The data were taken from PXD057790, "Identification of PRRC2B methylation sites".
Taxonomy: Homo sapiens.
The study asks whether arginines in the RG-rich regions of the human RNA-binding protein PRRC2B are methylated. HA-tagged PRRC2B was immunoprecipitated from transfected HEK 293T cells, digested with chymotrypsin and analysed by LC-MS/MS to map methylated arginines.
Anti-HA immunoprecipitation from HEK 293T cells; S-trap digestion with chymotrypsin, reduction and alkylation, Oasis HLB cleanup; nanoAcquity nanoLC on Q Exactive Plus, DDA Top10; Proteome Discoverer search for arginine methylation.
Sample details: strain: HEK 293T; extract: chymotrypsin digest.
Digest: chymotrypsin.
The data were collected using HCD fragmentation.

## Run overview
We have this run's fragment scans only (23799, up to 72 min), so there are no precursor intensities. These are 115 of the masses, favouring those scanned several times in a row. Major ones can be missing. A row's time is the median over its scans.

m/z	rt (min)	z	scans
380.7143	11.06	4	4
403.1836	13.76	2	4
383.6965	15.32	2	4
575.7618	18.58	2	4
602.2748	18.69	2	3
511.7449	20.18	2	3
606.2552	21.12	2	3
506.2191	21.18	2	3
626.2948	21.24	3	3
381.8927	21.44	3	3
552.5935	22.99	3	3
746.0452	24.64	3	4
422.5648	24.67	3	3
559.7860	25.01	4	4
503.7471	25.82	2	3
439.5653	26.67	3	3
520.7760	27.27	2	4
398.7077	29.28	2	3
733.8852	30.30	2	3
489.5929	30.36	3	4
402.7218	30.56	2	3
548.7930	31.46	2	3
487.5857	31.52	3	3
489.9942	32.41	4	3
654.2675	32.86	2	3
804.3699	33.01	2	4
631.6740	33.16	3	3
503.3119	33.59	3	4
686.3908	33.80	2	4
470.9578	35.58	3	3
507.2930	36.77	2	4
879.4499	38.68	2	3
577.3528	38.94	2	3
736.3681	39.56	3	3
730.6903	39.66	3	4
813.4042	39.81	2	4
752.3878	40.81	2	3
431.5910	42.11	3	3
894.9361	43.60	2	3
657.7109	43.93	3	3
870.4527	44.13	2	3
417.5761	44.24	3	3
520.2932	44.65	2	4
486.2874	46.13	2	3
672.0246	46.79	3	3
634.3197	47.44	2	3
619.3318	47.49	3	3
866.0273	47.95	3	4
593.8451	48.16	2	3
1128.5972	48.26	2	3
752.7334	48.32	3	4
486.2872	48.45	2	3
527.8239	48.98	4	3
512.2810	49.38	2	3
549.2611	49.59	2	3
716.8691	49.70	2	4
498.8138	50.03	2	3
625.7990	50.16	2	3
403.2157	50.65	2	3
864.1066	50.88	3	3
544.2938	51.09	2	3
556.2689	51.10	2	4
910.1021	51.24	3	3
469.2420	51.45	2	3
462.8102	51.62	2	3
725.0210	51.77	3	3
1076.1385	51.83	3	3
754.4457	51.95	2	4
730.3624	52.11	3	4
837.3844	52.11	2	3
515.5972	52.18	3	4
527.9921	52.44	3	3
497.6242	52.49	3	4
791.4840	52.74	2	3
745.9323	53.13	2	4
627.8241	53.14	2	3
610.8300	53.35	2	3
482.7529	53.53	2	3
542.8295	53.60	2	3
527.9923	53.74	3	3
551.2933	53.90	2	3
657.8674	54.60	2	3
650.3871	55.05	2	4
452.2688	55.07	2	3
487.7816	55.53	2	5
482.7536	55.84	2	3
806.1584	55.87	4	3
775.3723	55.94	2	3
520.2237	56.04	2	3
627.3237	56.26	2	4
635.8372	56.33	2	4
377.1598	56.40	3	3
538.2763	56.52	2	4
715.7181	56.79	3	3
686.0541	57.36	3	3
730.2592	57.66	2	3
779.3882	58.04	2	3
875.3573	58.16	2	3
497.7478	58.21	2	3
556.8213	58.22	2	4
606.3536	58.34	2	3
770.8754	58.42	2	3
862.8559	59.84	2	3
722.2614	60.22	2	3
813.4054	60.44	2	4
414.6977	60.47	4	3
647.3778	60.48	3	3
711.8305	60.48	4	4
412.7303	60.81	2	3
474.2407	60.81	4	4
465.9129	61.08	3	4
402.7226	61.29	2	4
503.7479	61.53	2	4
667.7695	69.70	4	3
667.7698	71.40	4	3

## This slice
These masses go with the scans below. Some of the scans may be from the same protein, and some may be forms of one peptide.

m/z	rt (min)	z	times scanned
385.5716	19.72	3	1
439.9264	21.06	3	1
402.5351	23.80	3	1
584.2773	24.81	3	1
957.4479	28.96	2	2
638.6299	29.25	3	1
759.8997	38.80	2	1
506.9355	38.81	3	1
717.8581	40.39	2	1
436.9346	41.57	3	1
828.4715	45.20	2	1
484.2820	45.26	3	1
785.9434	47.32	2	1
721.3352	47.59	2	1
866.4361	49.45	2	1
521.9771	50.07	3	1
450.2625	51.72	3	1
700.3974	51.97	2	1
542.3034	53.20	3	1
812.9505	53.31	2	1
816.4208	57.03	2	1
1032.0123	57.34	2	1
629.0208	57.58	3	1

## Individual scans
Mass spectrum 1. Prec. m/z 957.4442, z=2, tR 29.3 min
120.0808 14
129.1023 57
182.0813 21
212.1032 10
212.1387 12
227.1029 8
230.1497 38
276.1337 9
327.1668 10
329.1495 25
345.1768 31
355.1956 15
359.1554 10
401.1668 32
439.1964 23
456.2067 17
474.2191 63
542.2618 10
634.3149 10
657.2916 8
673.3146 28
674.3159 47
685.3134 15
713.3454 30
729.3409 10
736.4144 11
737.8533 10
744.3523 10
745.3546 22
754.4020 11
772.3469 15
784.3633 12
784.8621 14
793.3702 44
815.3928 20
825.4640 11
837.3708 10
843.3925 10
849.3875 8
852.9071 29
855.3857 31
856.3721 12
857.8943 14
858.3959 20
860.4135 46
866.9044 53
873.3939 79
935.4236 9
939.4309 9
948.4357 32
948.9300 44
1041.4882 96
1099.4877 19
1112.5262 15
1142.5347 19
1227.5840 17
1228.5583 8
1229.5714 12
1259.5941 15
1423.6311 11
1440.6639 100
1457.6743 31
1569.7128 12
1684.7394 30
Marked peaks: y1 (182.0813), y2 (329.1495), y6 (815.3928), y8 (1041.4882), y9 (1142.5347), y10 (1229.5714), y12 (1440.6639), y13 (1569.7128), y14 (1684.7394), b2 (230.1497), b3 (345.1768), b4 (474.2191), b6 (685.3134), b7 (772.3469), b8 (873.3939), b10 (1099.4877), b11 (1227.5840), b13 (1457.6743), b13++ (729.3409), b14++ (793.3702), b15++ (866.9044), y3-H2O (439.1964), y12-NH3 (1423.6311), b2-H2O (212.1387), b3-H2O (327.1668), b4-H2O (456.2067), b8-H2O (855.3857), b8-NH3 (856.3721), b14-H2O++ (784.3633), b14-NH3++ (784.8621), b15-H2O++ (857.8943), b15-NH3++ (858.3959), a7 (744.3523), precursor-H2O++ (948.4357), precursor-NH3++ (948.9300), PN internal (212.1032), EP internal (227.1029), QF internal (276.1337), PEK internal (355.1956), TEQ internal (359.1554), PEKTEQ internal (713.3454), immonium F (120.0808)
Possible sequences:
* TKDEPNSTPEKTEQFY (0.99)
Source protein: Ribosomal L1 domain-containing protein 1 (RSL1D1, O76021)

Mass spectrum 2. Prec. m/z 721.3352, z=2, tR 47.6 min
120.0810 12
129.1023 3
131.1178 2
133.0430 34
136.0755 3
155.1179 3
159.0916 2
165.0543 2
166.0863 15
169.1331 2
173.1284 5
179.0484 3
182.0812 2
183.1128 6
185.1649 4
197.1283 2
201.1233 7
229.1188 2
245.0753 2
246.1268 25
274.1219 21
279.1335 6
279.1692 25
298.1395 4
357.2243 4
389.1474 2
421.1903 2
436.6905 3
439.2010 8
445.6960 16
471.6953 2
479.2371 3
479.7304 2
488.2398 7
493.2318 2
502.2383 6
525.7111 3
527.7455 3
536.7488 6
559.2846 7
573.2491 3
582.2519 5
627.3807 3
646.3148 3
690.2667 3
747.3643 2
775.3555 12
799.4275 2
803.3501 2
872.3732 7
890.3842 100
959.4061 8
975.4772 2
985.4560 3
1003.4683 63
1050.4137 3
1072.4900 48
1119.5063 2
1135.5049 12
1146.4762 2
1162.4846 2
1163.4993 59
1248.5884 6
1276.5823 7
Marked peaks: y1 (166.0863), y2 (279.1692), y3 (439.2010), b2 (201.1233), b3 (357.2243), b5 (559.2846), b6 (646.3148), b7 (775.3555), b8 (890.3842), b8++ (445.6960), b9 (1003.4683), b9++ (502.2383), b10 (1163.4993), b10++ (582.2519), b11 (1276.5823), y3-H2O (421.1903), b2-H2O (183.1128), b8-H2O (872.3732), b8-H2O++ (436.6905), b9-H2O (985.4560), b9-H2O++ (493.2318), b10-NH3 (1146.4762), b10-H2O++ (573.2491), a2 (173.1284), a7 (747.3643), a9 (975.4772), a10 (1135.5049), a11 (1248.5884), DI internal (229.1188), ED internal (245.0753), IC(cam)-CO internal (246.1268), IC(cam) internal (274.1219), DIC(cam) internal (389.1474), immonium F (120.0810), immonium C(cam) (133.0430)
Possible sequences:
* SIRSDSEDIC(cam)LF (0.99)
Source protein: Ribosomal L1 domain-containing protein 1 (RSL1D1, O76021)

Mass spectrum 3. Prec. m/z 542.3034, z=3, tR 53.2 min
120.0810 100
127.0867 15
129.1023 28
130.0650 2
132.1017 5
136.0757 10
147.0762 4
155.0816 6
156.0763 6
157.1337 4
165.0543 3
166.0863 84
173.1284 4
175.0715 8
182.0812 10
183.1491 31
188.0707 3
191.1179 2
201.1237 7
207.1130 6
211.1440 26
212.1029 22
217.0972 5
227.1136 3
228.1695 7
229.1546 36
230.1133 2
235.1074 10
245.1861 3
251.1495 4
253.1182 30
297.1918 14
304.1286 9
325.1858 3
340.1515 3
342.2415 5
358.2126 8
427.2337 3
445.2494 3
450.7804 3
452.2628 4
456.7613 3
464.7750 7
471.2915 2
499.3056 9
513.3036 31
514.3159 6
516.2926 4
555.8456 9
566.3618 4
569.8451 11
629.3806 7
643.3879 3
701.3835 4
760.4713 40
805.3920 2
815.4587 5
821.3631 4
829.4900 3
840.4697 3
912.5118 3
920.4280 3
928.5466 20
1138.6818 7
Marked peaks: y1 (166.0863), y2 (253.1182), y3 (340.1515), b2 (228.1695), b8 (815.4587), b9 (928.5466), b9++ (464.7750), b10++ (513.3036), b11 (1138.6818), b11++ (569.8451), y2-H2O (235.1074), b2-NH3 (211.1440), SS-CO internal (147.0762), SS internal (175.0715), SAA-H2O internal (212.1029), SAA internal (230.1133), PIF internal (358.2126), immonium F (120.0810)
Possible sequences:
* VKTEKSAALPIFSSF (0.99)
Source protein: Ribosomal L1 domain-containing protein 1 (RSL1D1, O76021)

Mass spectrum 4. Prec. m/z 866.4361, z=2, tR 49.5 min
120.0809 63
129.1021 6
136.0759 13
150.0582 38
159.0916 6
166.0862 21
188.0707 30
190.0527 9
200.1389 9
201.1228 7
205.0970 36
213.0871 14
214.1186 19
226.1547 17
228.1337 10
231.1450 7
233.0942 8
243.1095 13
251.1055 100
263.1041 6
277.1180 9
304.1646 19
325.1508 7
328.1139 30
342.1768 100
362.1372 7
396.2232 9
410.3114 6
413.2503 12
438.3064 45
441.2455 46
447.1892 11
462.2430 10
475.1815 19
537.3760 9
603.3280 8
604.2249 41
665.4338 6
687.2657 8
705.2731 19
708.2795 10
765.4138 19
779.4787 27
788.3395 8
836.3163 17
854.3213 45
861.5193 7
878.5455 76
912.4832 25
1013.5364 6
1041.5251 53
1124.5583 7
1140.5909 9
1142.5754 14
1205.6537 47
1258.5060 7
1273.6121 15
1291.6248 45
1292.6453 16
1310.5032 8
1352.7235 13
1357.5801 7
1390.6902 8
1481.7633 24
Marked peaks: y1 (150.0582), y2 (251.1055), y7 (854.3213), y11 (1291.6248), y12 (1390.6902), b2 (214.1186), b3 (342.1768), b4 (441.2455), b7 (779.4787), b8 (878.5455), b11 (1205.6537), b11++ (603.3280), b12 (1352.7235), b13 (1481.7633), y2-H2O (233.0942), y3-H2O (362.1372), y7-H2O (836.3163), y11-H2O (1273.6121), b3-NH3 (325.1508), b8-NH3 (861.5193), a4 (413.2503), QV-CO internal (200.1389), PD internal (213.0871), PK internal (226.1547), QV internal (228.1337), NQ internal (243.1095), DF internal (263.1041), FE internal (277.1180), PDD internal (328.1139), VPKI internal (438.3064), PDDF internal (475.1815), PDDFE internal (604.2249), PDDFET internal (705.2731), immonium F (120.0809)
Possible sequences:
* VNQVPKIVPDDFETM (0.99)
Source protein: Eukaryotic translation initiation factor 3 subunit F (EIF3F, O00303)

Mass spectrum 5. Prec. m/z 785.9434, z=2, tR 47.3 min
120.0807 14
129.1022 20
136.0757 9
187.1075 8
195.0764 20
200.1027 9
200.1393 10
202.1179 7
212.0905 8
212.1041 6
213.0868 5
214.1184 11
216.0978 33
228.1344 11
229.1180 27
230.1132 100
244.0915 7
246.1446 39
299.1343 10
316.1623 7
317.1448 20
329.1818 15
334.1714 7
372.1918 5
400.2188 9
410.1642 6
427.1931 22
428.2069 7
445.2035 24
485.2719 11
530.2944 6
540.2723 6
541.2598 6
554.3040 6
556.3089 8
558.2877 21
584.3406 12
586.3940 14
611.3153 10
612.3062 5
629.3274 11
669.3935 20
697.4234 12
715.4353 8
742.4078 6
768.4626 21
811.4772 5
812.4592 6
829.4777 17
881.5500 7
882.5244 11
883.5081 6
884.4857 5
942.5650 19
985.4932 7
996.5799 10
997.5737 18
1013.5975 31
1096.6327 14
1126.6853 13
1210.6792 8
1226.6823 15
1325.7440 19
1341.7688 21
Marked peaks: y2 (246.1446), y5 (586.3940), y6 (715.4353), y7 (829.4777), y8 (942.5650), y9 (1013.5975), y10 (1126.6853), y12 (1341.7688), b2 (230.1132), b3 (317.1448), b4 (445.2035), b5 (558.2877), b6 (629.3274), b7 (742.4078), b9 (985.4932), b11 (1226.6823), b12 (1325.7440), y2-H2O (228.1344), y2-NH3 (229.1180), y6-H2O (697.4234), y7-NH3 (812.4592), y9-NH3 (996.5799), b2-H2O (212.1041), b2-NH3 (213.0868), b3-H2O (299.1343), b4-H2O (427.1931), b5-H2O (540.2723), b5-NH3 (541.2598), b6-H2O (611.3153), a2 (202.1179), a5 (530.2944), VN internal (214.1184), QS internal (216.0978), NE internal (244.0915), SQI internal (329.1818), SQIA internal (400.2188), LNEK internal (485.2719)
Possible sequences:
* TQSQIALNEKLVNL (0.99)
Source protein: Eukaryotic translation initiation factor 3 subunit F (EIF3F, O00303)

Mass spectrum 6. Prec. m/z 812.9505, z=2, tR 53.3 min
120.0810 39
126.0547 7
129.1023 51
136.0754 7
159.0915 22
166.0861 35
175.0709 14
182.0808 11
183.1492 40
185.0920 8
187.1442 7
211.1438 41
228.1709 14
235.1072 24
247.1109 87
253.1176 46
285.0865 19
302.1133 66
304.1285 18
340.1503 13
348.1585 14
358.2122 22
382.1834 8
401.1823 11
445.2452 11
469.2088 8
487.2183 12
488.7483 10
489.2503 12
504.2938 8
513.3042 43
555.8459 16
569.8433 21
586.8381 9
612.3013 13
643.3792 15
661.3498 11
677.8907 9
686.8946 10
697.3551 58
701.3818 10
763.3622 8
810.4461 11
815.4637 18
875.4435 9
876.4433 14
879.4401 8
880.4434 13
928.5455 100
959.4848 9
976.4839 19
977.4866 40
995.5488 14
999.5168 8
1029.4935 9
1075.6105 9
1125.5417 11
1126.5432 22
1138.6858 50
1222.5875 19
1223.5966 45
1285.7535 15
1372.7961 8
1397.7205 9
Same neutral mass as scan 3, in a different charge state and at about the same time. Shared peaks include scan 3's b8, b9, b10++, b11, b11++, y1, y2 and y3.
Marked peaks: y1 (166.0861), y2 (253.1176), y3 (340.1503), y4 (487.2183), y6 (697.3551), y7 (810.4461), y13 (1397.7205), b2 (228.1709), b8 (815.4637), b9 (928.5455), b10++ (513.3042), b11 (1138.6858), b11++ (569.8433), b12 (1285.7535), b12++ (643.3792), b13 (1372.7961), b13++ (686.8946), y2-H2O (235.1072), y4-H2O (469.2088), b2-NH3 (211.1438), b10-H2O++ (504.2938), b13-H2O++ (677.8907), SS internal (175.0709), PIF internal (358.2122), PIFS internal (445.2452), immonium F (120.0810)
Possible sequences:
* VKTEKSAALPIFSSF (0.99)
Source protein: Ribosomal L1 domain-containing protein 1 (RSL1D1, O76021)

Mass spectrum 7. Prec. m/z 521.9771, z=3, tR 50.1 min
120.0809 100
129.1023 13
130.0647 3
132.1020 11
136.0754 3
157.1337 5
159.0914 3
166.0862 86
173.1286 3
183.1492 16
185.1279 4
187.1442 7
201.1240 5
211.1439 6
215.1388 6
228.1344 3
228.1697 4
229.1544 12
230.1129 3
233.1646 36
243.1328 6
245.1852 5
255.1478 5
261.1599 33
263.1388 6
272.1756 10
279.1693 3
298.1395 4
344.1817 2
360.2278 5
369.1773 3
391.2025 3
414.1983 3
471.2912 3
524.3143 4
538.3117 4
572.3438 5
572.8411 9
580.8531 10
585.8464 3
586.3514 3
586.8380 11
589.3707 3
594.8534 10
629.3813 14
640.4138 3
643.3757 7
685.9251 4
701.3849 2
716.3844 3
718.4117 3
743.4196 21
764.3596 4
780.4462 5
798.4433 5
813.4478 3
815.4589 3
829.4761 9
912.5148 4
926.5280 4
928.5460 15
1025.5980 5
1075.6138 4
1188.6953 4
Marked peaks: y1 (166.0862), y2 (279.1693), b2 (261.1599), b3 (360.2278), b5 (589.3707), b6 (718.4117), b10 (1075.6138), b10++ (538.3117), b11 (1188.6953), b11++ (594.8534), b12++ (643.3757), b4-NH3 (471.2912), b5-NH3 (572.3438), b6-NH3 (701.3849), b7-NH3 (829.4761), b11-H2O++ (585.8464), a2 (233.1646), AL-CO internal (157.1337), LP-CO internal (183.1492), AL internal (185.1279), LP internal (211.1439), VK internal (228.1697), SAA internal (230.1129), immonium F (120.0809), b11-H2O++ isotope (586.3514)
Possible sequences:
* LFVKTEKSAALPIF (0.99)
Source protein: Ribosomal L1 domain-containing protein 1 (RSL1D1, O76021)

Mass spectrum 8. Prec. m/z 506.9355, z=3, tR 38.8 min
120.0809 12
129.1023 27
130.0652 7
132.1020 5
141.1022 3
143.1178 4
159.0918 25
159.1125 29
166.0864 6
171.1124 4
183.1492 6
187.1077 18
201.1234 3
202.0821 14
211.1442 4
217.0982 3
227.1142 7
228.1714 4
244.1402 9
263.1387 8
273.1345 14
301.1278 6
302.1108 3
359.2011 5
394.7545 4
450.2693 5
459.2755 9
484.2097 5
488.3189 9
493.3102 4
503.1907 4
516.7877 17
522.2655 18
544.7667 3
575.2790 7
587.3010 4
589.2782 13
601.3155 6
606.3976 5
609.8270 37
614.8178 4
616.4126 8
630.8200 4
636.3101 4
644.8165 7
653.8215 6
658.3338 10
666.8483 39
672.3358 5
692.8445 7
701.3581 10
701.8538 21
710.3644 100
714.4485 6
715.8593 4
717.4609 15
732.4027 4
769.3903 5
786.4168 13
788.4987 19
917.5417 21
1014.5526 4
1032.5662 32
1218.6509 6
Marked peaks: y1 (132.1020), y4 (488.3189), y5 (616.4126), y6 (717.4609), y7 (788.4987), y7++ (394.7545), y8 (917.5417), y8++ (459.2755), y9 (1032.5662), y9++ (516.7877), y10 (1218.6509), y10++ (609.8270), y11++ (666.8483), y12++ (710.3644), b2 (187.1077), y8-H2O++ (450.2693), y9-H2O (1014.5526), y10-NH3++ (601.3155), y11-NH3++ (658.3338), y12-H2O++ (701.3581), y12-NH3++ (701.8538), a2 (159.1125), SL internal (201.1234), SN internal (202.0821), RS internal (244.1402), NW-CO internal (273.1345), NW internal (301.1278), WD internal (302.1108), SNWD internal (503.1907), immonium W (159.0918)
Possible sequences:
* VSNWDEATKRSLL (0.99)
Source protein: Ribosomal L1 domain-containing protein 1 (RSL1D1, O76021)

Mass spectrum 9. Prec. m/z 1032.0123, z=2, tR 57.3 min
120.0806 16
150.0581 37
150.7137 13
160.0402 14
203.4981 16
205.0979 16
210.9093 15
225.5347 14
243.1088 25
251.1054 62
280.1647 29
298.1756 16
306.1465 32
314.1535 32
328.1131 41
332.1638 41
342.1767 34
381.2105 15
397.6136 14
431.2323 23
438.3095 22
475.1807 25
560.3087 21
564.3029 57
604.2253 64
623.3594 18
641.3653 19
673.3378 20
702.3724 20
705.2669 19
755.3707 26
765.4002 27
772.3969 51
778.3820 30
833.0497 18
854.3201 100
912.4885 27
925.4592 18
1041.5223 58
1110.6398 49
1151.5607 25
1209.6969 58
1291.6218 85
Compared with scan 4, the neutral mass is about 331.15 Da heavier. The peaks in common include scan 4's y1, y2, y7 and y11. Shifted by that mass: scan 4's b3 to 673.3378 (b6 here), b4 to 772.3969 (b7 here), b7 to 1110.6398 (b10 here), b8 to 1209.6969 (b11 here).
Marked peaks: y1 (150.0581), y2 (251.1054), y7 (854.3201), y11 (1291.6218), b3 (332.1638), b4 (431.2323), b6 (673.3378), b7 (772.3969), b10 (1110.6398), b11 (1209.6969), b3-H2O (314.1535), b7-NH3 (755.3707), NQ internal (243.1088), PDD internal (328.1131), VNQ internal (342.1767), VPKI internal (438.3095), PDDF internal (475.1807), PDDFE internal (604.2253), PDDFET internal (705.2669), immonium F (120.0806)
Possible sequences:
* MSLVNQVPKIVPDDFETM (0.90)
Source protein: Eukaryotic translation initiation factor 3 subunit F (EIF3F, O00303)

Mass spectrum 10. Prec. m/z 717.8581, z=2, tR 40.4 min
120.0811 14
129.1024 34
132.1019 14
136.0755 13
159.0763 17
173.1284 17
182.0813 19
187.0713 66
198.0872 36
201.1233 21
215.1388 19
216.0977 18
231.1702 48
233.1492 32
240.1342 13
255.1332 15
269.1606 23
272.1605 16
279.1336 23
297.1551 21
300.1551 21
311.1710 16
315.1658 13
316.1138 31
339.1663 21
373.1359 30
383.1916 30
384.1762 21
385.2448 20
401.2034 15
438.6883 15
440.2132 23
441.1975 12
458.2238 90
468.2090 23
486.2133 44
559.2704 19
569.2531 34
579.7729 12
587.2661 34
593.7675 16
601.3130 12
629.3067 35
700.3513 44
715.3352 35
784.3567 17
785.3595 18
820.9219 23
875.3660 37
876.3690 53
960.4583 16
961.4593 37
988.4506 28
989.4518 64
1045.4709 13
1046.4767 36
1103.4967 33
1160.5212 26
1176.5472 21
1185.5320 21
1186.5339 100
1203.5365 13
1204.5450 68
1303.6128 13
Marked peaks: y1 (132.1019), y2 (231.1702), b6 (715.3352), b7 (875.3660), b8 (988.4506), b9 (1045.4709), b11 (1203.5365), b8-NH3++ (486.2133), b11-H2O (1185.5320), a8 (960.4583), GGT-H2O internal (198.0872), GGT internal (216.0977), GGTV internal (315.1658), b7 isotope (876.3690), a8 isotope (961.4593), b8 isotope (989.4518), b9 isotope (1046.4767), b11-H2O isotope (1186.5339), b11 isotope (1204.5450)
Possible sequences:
* SREINDC(cam)IGGTVL with an M+1 precursor (0.99)
Source protein: Ribosomal L1 domain-containing protein 1 (RSL1D1, O76021)

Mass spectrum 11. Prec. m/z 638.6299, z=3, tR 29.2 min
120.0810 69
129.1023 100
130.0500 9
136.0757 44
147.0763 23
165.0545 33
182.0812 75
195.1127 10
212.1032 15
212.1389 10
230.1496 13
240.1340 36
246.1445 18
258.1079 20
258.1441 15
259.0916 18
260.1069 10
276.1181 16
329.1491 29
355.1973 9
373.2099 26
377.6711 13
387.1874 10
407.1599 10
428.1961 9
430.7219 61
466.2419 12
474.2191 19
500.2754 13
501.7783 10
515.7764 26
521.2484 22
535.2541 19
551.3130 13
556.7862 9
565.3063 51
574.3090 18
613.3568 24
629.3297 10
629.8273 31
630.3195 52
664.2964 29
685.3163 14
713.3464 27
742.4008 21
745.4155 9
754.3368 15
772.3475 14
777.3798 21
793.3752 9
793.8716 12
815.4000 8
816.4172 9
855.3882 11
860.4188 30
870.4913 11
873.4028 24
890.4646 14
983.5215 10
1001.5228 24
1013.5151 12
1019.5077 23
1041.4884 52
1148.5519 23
The same neutral mass as scan 1, at another charge and at about the same time. Shared peaks include that scan's b6, b7, b8, b14++, y1, y2, y6 and y8.
Marked peaks: y1 (182.0812), y2 (329.1491), y6 (815.4000), y8 (1041.4884), y8++ (521.2484), b2 (230.1496), b4 (474.2191), b6 (685.3163), b7 (772.3475), b8 (873.4028), b14++ (793.3752), b2-H2O (212.1389), b7-H2O (754.3368), b7-H2O++ (377.6711), b8-H2O (855.3882), b8-H2O++ (428.1961), PEK internal (355.1973), PEKTEQ internal (713.3464), immonium F (120.0810), immonium Y (136.0757), b14++ isotope (793.8716)
Possible sequences:
* TKDEPNSTPEKTEQFY (0.99)
Source protein: Ribosomal L1 domain-containing protein 1 (RSL1D1, O76021)

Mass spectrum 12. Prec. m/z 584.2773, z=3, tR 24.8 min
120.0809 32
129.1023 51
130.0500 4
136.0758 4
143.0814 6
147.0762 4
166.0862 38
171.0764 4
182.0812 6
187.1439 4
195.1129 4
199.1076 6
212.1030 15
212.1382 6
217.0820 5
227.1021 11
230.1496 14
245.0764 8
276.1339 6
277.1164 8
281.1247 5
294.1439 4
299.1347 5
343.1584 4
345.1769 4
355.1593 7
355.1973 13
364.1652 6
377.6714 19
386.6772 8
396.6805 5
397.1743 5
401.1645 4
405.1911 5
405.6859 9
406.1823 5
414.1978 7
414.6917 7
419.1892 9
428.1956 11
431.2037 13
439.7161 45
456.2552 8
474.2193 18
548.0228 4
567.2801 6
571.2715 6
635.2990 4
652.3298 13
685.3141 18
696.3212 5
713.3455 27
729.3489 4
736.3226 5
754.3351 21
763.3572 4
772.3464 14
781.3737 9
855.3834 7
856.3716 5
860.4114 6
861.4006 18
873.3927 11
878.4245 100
Against scan 11, the neutral mass is about 163.06 Da lighter. Shared peaks include scan 11's b2, b4, b6, b7 and b8. Shifted by that mass, divided by the ion's charge: that scan's y2 to 166.0862 (y1 here), y6 to 652.3298 (y5 here), y8 to 878.4245 (y7 here), y8++ to 439.7161 (y7++ here).
Marked peaks: y1 (166.0862), y2 (294.1439), y5 (652.3298), y6 (781.3737), y7 (878.4245), y7++ (439.7161), b2 (230.1496), b3 (345.1769), b4 (474.2193), b5 (571.2715), b6 (685.3141), b6++ (343.1584), b7 (772.3464), b7++ (386.6772), b8 (873.3927), y2-H2O (276.1339), y2-NH3 (277.1164), y5-NH3 (635.2990), y6-H2O (763.3572), y7-H2O (860.4114), y7-NH3 (861.4006), y7-NH3++ (431.2037), b2-H2O (212.1382), b7-H2O (754.3351), b7-H2O++ (377.6714), b8-H2O (855.3834), b8-NH3 (856.3716), b8-H2O++ (428.1956), TP internal (199.1076), PN internal (212.1030), DE-CO internal (217.0820), EP internal (227.1021), DE internal (245.0764), PNS-H2O internal (281.1247), PNS internal (299.1347), PEK internal (355.1973), PEKTEQ internal (713.3455), immonium F (120.0809)
Possible sequences:
* TKDEPNSTPEKTEQF (0.99)
Source protein: Ribosomal L1 domain-containing protein 1 (RSL1D1, O76021)

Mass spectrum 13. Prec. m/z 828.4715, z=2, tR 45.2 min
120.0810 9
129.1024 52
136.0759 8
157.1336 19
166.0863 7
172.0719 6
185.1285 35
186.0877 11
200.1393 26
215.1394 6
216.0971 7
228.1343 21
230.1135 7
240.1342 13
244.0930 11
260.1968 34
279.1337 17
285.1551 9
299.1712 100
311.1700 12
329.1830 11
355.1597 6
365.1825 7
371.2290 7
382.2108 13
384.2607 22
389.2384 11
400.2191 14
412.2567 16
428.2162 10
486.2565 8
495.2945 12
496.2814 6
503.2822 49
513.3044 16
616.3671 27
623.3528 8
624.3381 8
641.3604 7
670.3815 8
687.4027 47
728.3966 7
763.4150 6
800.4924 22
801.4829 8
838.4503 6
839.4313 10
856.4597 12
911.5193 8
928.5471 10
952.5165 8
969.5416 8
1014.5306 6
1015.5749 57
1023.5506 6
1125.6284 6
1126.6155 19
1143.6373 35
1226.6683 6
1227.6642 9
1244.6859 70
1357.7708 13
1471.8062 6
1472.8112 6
Marked peaks: y2 (260.1968), y3 (389.2384), y4 (503.2822), y5 (616.3671), y6 (687.4027), y7 (800.4924), y8 (928.5471), y9 (1015.5749), y10 (1143.6373), y11 (1244.6859), y12 (1357.7708), y13 (1471.8062), b2 (185.1285), b3 (299.1712), b4 (412.2567), b5 (513.3044), b6 (641.3604), b7 (728.3966), b8 (856.4597), b9 (969.5416), y3-H2O (371.2290), y4-NH3 (486.2565), y6-NH3 (670.3815), y8-NH3 (911.5193), y10-H2O (1125.6284), y10-NH3 (1126.6155), y11-H2O (1226.6683), y11-NH3 (1227.6642), y14-NH3++ (763.4150), b5-H2O (495.2945), b5-NH3 (496.2814), b6-H2O (623.3528), b6-NH3 (624.3381), b8-H2O (838.4503), b8-NH3 (839.4313), b9-NH3 (952.5165), b10-NH3 (1023.5506), a2 (157.1336), a4 (384.2607), AN internal (186.0877), NL-CO internal (200.1393), LT internal (215.1394), QS internal (216.0971), NL internal (228.1343), TQ internal (230.1135), NE internal (244.0930), NLT-H2O internal (311.1700), NLT internal (329.1830), ANLT internal (400.2191), ALNE internal (428.2162), y13 isotope (1472.8112)
Possible sequences:
* LANLTQSQIALNEKL (0.99)
Source protein: Eukaryotic translation initiation factor 3 subunit F (EIF3F, O00303)

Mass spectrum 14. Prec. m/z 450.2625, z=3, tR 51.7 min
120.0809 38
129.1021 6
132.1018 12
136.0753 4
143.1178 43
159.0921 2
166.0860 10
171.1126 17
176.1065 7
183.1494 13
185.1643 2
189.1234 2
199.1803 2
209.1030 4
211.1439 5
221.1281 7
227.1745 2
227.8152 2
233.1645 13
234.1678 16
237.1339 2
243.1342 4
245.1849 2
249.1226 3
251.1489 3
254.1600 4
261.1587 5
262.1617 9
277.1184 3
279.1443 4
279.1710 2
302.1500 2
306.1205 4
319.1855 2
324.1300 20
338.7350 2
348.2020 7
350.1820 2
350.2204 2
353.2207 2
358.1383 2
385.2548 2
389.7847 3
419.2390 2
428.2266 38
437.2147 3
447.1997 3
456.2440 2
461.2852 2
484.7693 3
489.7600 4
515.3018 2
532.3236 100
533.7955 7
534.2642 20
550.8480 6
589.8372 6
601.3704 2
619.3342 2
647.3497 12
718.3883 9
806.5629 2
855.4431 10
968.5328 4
Marked peaks: y1 (166.0860), y2 (279.1710), y4 (532.3236), y5 (647.3497), y6 (718.3883), y7 (855.4431), y7++ (428.2266), y8 (968.5328), y8++ (484.7693), y10++ (589.8372), b2 (171.1126), y2-H2O (261.1587), y4-NH3 (515.3018), a2 (143.1178), IP-CO internal (183.1494), LI-CO internal (199.1803), HA internal (209.1030), IP internal (211.1439), LI internal (227.1745), IH internal (251.1489), PR internal (254.1600), HAD internal (324.1300), PIH internal (348.2020), PIHA internal (419.2390), IHAD internal (437.2147), IPIH internal (461.2852), PIHAD internal (534.2642), immonium F (120.0809)
Possible sequences:
* GLIPIHADPRLF (0.99)
Source protein: DNA-directed RNA polymerases I and III subunit RPAC1 (POLR1C, O15160)

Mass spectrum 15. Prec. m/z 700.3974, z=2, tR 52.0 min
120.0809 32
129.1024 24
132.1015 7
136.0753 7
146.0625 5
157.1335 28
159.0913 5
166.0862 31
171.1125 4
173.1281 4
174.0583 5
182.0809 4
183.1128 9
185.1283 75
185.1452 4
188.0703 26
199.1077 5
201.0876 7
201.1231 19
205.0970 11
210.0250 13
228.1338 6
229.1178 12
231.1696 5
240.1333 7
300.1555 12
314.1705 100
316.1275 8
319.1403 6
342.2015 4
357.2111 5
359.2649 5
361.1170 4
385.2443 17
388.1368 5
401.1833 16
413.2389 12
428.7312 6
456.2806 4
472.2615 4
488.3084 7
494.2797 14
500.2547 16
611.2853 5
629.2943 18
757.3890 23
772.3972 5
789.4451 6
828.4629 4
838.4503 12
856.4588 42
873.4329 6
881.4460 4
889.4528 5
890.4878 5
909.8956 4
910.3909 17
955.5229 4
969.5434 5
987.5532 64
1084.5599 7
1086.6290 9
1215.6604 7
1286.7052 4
Marked peaks: y1 (132.1015), y2 (231.1696), y3 (359.2649), y4 (488.3084), y7 (789.4451), y9 (987.5532), y9++ (494.2797), y10 (1086.6290), y11 (1215.6604), y12 (1286.7052), b2 (185.1283), b3 (314.1705), b4 (413.2389), y9-H2O (969.5434), a2 (157.1335), a4 (385.2443), AV internal (171.1125), PT internal (199.1077), AE internal (201.0876), EV-CO internal (201.1231), EV internal (229.1178), AEV internal (300.1555), VEK internal (357.2111), PTMA internal (401.1833), VEKV internal (456.2806), PTMAV internal (500.2547), PTMAVE internal (629.2943)
Possible sequences:
* LAEVPTMAVEKVL (0.99)
Source protein: DNA-directed RNA polymerases I and III subunit RPAC1 (POLR1C, O15160)

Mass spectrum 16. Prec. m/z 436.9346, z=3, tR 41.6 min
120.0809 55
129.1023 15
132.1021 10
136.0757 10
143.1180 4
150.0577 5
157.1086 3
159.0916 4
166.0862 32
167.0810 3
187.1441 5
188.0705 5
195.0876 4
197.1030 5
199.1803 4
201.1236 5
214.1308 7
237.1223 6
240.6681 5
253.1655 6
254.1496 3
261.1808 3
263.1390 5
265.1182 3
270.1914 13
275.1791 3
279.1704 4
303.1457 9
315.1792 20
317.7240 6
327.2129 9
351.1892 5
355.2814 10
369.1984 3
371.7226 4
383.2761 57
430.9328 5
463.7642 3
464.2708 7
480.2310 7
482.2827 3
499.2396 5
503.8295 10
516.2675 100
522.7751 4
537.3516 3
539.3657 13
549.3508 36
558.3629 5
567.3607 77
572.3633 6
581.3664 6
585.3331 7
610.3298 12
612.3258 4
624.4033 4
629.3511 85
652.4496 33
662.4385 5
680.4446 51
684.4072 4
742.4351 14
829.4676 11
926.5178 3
Marked peaks: y1 (166.0862), y2 (303.1457), y4 (516.2675), y5 (629.3511), y5++ (315.1792), y6 (742.4351), y6++ (371.7226), y7 (829.4676), y8 (926.5178), y8++ (463.7642), b2 (270.1914), b3 (383.2761), b4++ (240.6681), b5 (567.3607), b6 (680.4446), b9++ (503.8295), b10++ (572.3633), y4-NH3 (499.2396), y5-NH3 (612.3258), b2-NH3 (253.1655), b5-H2O (549.3508), b5-H2O++ (275.1791), b6-H2O (662.4385), a3 (355.2814), a5 (539.3657), a6 (652.4496), precursor-H2O+++ (430.9328), SL internal (201.1236), GR internal (214.1308), IGR internal (327.2129), GRH internal (351.1892), IGRH internal (464.2708), immonium F (120.0809)
Possible sequences:
* RLLPSLIGRHF (0.99)
Source protein: Ribosomal L1 domain-containing protein 1 (RSL1D1, O76021)

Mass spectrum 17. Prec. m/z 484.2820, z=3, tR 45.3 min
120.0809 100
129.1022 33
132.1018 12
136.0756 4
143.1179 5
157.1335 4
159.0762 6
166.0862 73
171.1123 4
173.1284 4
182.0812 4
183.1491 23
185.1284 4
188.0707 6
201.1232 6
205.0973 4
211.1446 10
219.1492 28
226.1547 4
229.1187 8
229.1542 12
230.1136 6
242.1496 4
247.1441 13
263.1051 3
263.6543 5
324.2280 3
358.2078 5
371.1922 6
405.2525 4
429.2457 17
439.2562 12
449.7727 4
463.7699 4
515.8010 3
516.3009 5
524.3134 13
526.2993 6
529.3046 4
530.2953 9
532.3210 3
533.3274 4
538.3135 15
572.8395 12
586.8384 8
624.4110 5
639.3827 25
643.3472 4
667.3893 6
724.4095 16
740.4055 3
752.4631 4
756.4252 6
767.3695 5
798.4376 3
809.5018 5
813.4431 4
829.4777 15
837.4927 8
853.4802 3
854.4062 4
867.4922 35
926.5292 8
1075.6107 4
Relative to scan 7, the neutral mass is about 113.09 Da lighter. The peaks in common include scan 7's y1. Shifted by that mass, divided by the ion's charge: scan 7's b3 to 247.1441 (b2 here), b11 to 1075.6107 (b10 here), b11++ to 538.3135 (b10++ here), b12++ to 586.8384 (b11++ here).
Marked peaks: y1 (166.0862), b2 (247.1441), b10 (1075.6107), b10++ (538.3135), b11++ (586.8384), y8-NH3 (829.4777), y10-NH3++ (530.2953), b3-NH3 (358.2078), b10-H2O++ (529.3046), a2 (219.1492), SAA internal (230.1136), LPI internal (324.2280), immonium F (120.0809)
Possible sequences:
* FVKTEKSAALPIF (0.65)
* none of these (0.35)
Source protein: Ribosomal L1 domain-containing protein 1 (RSL1D1, O76021), if the peptide is right

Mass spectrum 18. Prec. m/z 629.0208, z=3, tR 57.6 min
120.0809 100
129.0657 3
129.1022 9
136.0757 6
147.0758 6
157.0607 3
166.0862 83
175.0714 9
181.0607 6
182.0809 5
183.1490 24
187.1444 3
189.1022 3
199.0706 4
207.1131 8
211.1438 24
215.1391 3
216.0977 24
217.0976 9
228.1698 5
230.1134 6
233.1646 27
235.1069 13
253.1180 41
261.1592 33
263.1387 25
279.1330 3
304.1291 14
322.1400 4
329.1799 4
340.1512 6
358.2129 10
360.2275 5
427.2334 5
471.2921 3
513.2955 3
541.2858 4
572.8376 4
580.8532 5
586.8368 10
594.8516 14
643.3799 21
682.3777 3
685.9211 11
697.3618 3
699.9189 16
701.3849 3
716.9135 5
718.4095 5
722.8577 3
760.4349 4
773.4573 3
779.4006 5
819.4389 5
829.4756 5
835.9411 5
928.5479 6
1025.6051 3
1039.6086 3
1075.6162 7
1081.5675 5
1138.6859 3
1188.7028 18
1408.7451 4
Compared with scan 3, the neutral mass is about 260.15 Da heavier. Recurring here: scan 3's y1, y2 and y3. Moved by the same mass, divided by the ion's charge: that scan's b8 to 1075.6162 (b10 here), b9 to 1188.7028 (b11 here), b9++ to 594.8516 (b11++ here), b10++ to 643.3799 (b12++ here), b11++ to 699.9189 (b13++ here).
Marked peaks: y1 (166.0862), y2 (253.1180), y3 (340.1512), y6 (697.3618), b2 (261.1592), b3 (360.2275), b6 (718.4095), b10 (1075.6162), b11 (1188.7028), b11++ (594.8516), b12++ (643.3799), b13++ (699.9189), b14++ (773.4573), y2-H2O (235.1069), y3-H2O (322.1400), b4-NH3 (471.2921), b6-NH3 (701.3849), b7-NH3 (829.4756), a2 (233.1646), SS-CO internal (147.0758), SS-H2O internal (157.0607), SS internal (175.0714), LP-CO internal (183.1490), LP internal (211.1438), VK internal (228.1698), SAA internal (230.1134), PIF internal (358.2129), immonium F (120.0809)
Possible sequences:
* LFVKTEKSAALPIFSSF (0.99)
Source protein: Ribosomal L1 domain-containing protein 1 (RSL1D1, O76021)

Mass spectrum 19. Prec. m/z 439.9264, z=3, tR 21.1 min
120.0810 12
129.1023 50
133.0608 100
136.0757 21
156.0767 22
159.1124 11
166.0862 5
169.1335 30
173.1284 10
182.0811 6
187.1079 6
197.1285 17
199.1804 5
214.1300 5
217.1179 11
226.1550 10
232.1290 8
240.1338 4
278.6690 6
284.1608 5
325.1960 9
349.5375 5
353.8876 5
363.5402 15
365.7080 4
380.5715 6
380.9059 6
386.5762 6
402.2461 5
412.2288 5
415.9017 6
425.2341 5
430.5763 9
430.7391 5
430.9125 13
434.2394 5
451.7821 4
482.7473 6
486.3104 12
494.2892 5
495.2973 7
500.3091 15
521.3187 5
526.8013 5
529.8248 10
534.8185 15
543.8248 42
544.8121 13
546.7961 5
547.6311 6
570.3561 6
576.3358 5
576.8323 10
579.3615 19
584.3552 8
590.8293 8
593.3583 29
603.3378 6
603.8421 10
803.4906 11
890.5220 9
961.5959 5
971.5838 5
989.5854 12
Marked peaks: y1 (133.0608), y2 (232.1290), b6 (803.4906), b6++ (402.2461), b8++ (500.3091), b9++ (543.8248), b10++ (593.3583), b9-H2O++ (534.8185), b10-H2O++ (584.3552), PVS internal (284.1608), immonium Y (136.0757)
Possible sequences:
* YQRKKVPVSVN (0.99)
Source protein: Ribosomal L1 domain-containing protein 1 (RSL1D1, O76021)

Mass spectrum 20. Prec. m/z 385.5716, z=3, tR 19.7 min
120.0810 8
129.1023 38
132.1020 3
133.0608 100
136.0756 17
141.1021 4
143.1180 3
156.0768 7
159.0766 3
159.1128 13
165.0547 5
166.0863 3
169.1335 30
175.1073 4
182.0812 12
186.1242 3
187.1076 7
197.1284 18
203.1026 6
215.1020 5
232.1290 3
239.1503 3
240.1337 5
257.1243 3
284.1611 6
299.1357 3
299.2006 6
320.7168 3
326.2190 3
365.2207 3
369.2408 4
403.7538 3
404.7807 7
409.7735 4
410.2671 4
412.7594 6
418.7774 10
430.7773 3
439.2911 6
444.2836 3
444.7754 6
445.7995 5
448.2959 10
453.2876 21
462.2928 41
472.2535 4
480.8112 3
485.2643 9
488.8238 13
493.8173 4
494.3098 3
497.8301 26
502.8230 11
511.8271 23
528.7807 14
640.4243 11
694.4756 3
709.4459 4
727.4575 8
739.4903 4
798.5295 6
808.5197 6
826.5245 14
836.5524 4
Compared with scan 19, this peptide measures about 163.06 Da lighter. The peaks in common include that scan's y1 and y2. Moved by the same mass, divided by the ion's charge: scan 19's b6 to 640.4243 (b5 here), b6++ to 320.7168 (b5++ here), b8++ to 418.7774 (b7++ here), b9++ to 462.2928 (b8++ here), b10++ to 511.8271 (b9++ here).
Marked peaks: y1 (133.0608), y2 (232.1290), b5 (640.4243), b5++ (320.7168), b6++ (369.2408), b7 (836.5524), b7++ (418.7774), b8++ (462.2928), b9++ (511.8271), y2-NH3 (215.1020), b7-H2O++ (409.7735), b7-NH3++ (410.2671), b8-H2O++ (453.2876), b9-H2O++ (502.8230), PVS internal (284.1611)
Possible sequences:
* QRKKVPVSVN (0.98)
Source protein: Ribosomal L1 domain-containing protein 1 (RSL1D1, O76021)

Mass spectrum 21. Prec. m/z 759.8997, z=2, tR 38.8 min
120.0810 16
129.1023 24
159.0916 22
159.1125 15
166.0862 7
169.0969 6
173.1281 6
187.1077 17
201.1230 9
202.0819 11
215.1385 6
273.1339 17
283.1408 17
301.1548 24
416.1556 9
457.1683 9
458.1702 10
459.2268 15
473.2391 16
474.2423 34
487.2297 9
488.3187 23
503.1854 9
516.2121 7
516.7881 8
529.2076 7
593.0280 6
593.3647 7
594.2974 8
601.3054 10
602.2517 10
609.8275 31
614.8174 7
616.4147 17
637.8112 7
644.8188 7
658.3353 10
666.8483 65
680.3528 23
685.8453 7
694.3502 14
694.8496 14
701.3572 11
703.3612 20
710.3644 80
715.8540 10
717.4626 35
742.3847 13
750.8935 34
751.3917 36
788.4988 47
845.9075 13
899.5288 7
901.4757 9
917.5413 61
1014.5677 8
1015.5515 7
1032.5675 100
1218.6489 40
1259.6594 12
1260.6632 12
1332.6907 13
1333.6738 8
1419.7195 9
The same neutral mass as scan 8, in a different charge state and at about the same time. The peaks in common include scan 8's y7, y8, y9, y9++, y10, y10++, y11++ and y12++.
Marked peaks: y4 (488.3187), y5 (616.4147), y6 (717.4626), y7 (788.4988), y8 (917.5413), y9 (1032.5675), y9++ (516.7881), y10 (1218.6489), y10++ (609.8275), y11 (1332.6907), y11++ (666.8483), y12 (1419.7195), y12++ (710.3644), b2 (187.1077), b4 (487.2297), b5 (602.2517), b10++ (594.2974), b11++ (637.8112), b12++ (694.3502), y8-H2O (899.5288), y9-NH3 (1015.5515), y11-NH3++ (658.3353), y12-H2O++ (701.3572), b2-H2O (169.0969), b3-H2O (283.1408), b12-NH3++ (685.8453), a2 (159.1125), precursor-H2O++ (750.8935), precursor-NH3++ (751.3917), SL-CO internal (173.1281), SL internal (201.1230), SN internal (202.0819), NWD internal (416.1556), SNWD internal (503.1854), immonium W (159.0916), b12++ isotope (694.8496)
Possible sequences:
* VSNWDEATKRSLL (0.99)
Source protein: Ribosomal L1 domain-containing protein 1 (RSL1D1, O76021)

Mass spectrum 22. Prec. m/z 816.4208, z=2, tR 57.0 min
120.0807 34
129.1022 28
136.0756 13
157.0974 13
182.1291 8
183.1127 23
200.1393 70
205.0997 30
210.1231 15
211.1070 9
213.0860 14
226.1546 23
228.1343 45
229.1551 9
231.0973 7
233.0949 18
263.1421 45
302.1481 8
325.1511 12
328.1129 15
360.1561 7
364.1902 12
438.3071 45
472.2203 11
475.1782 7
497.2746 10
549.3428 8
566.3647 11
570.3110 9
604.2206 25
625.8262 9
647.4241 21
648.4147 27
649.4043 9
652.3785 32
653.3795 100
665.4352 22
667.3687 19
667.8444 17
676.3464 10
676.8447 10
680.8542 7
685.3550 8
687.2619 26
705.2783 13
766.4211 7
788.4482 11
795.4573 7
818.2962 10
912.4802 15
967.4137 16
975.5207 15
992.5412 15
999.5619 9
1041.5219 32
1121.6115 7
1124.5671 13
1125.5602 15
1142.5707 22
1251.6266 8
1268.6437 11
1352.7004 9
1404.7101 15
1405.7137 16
Marked peaks: y2 (263.1421), y3 (364.1902), y8 (967.4137), y12 (1404.7101), b2 (228.1343), b5 (566.3647), b6 (665.4352), b9 (992.5412), b10++ (570.3110), b11 (1268.6437), b12++ (685.3550), b2-H2O (210.1231), b2-NH3 (211.1070), b5-NH3 (549.3428), b6-H2O (647.4241), b6-NH3 (648.4147), b9-NH3 (975.5207), b11-NH3 (1251.6266), b11-H2O++ (625.8262), b12-H2O++ (676.3464), b12-NH3++ (676.8447), a2 (200.1393), PDD internal (328.1129), VPKI internal (438.3071), PDDFE internal (604.2206), immonium F (120.0807), y12 isotope (1405.7137)
Possible sequences:
* QVPKIVPDDFETML (0.99)
Source protein: Eukaryotic translation initiation factor 3 subunit F (EIF3F, O00303)

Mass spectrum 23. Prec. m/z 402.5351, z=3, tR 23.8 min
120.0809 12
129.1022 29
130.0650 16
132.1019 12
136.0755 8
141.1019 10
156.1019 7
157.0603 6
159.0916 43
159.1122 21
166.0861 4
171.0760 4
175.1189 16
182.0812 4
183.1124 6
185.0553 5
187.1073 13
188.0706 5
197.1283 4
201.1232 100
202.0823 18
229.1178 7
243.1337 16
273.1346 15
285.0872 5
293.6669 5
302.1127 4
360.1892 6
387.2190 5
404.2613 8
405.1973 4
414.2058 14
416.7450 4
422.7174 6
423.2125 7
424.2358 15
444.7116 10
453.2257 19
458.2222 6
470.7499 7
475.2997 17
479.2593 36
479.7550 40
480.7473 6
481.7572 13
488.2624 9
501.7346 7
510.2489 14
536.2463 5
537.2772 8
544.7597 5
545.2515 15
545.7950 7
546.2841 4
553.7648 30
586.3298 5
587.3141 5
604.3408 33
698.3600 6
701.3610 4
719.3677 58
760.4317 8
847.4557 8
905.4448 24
Relative to scan 8, the neutral mass is about 313.20 Da lighter. Recurring here: that scan's b2. Moved by the same mass: scan 8's y4 to 175.1189 (y1 here), y6 to 404.2613 (y3 here), y7 to 475.2997 (y4 here), y8 to 604.3408 (y5 here), y9 to 719.3677 (y6 here).
Marked peaks: y1 (175.1189), y3 (404.2613), y4 (475.2997), y5 (604.3408), y6 (719.3677), y6++ (360.1892), y7 (905.4448), y7++ (453.2257), y8++ (510.2489), y9++ (553.7648), b2 (187.1073), y5-H2O (586.3298), y5-NH3 (587.3141), y5-H2O++ (293.6669), y6-H2O (701.3610), y7-NH3++ (444.7116), y8-NH3++ (501.7346), y9-H2O++ (544.7597), y9-NH3++ (545.2515), a2 (159.1122), SN internal (202.0823), WD internal (302.1127), immonium W (159.0916)
Possible sequences:
* VSNWDEATKR (0.99)
Source protein: Ribosomal L1 domain-containing protein 1 (RSL1D1, O76021)

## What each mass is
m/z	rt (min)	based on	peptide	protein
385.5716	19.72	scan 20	QRKKVPVSVN	RSL1D1
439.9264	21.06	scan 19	YQRKKVPVSVN	RSL1D1
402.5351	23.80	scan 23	VSNWDEATKR	RSL1D1
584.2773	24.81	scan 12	TKDEPNSTPEKTEQF	RSL1D1
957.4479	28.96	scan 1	TKDEPNSTPEKTEQFY	RSL1D1
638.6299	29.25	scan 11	TKDEPNSTPEKTEQFY	RSL1D1
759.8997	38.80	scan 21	VSNWDEATKRSLL	RSL1D1
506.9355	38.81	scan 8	VSNWDEATKRSLL	RSL1D1
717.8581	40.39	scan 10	SREINDC(cam)IGGTVL with an M+1 precursor	RSL1D1
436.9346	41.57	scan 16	RLLPSLIGRHF	RSL1D1
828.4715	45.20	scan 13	LANLTQSQIALNEKL	EIF3F
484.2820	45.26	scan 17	FVKTEKSAALPIF (uncertain)	RSL1D1, if the peptide is right
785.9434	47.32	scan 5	TQSQIALNEKLVNL	EIF3F
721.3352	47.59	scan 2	SIRSDSEDIC(cam)LF	RSL1D1
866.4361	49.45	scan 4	VNQVPKIVPDDFETM	EIF3F
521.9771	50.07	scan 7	LFVKTEKSAALPIF	RSL1D1
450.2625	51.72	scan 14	GLIPIHADPRLF	POLR1C
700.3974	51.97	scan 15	LAEVPTMAVEKVL	POLR1C
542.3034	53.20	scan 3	VKTEKSAALPIFSSF	RSL1D1
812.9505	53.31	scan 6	VKTEKSAALPIFSSF	RSL1D1
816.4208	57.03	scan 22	QVPKIVPDDFETML	EIF3F
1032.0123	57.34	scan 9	MSLVNQVPKIVPDDFETM	EIF3F
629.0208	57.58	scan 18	LFVKTEKSAALPIFSSF	RSL1D1

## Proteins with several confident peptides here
- Scans 1, 2, 3, 6, 7, 8, 10, 11, 12, 16, 18, 19, 20, 21 and 23: 12 peptides of Ribosomal L1 domain-containing protein 1 (RSL1D1, O76021). These scans cover residues 87-114, 163-184, 191-203 and 251-280 of its 490 residues. Scan 17 may belong here too.
- Scans 4, 5, 9, 13 and 22: 5 peptides of Eukaryotic translation initiation factor 3 subunit F (EIF3F, O00303). These scans cover residues 309-327 and 340-357 of its 357 residues.
- Scans 14 and 15: 2 peptides of DNA-directed RNA polymerases I and III subunit RPAC1 (POLR1C, O15160). These scans cover residues 81-93 and 111-122 of its 346 residues.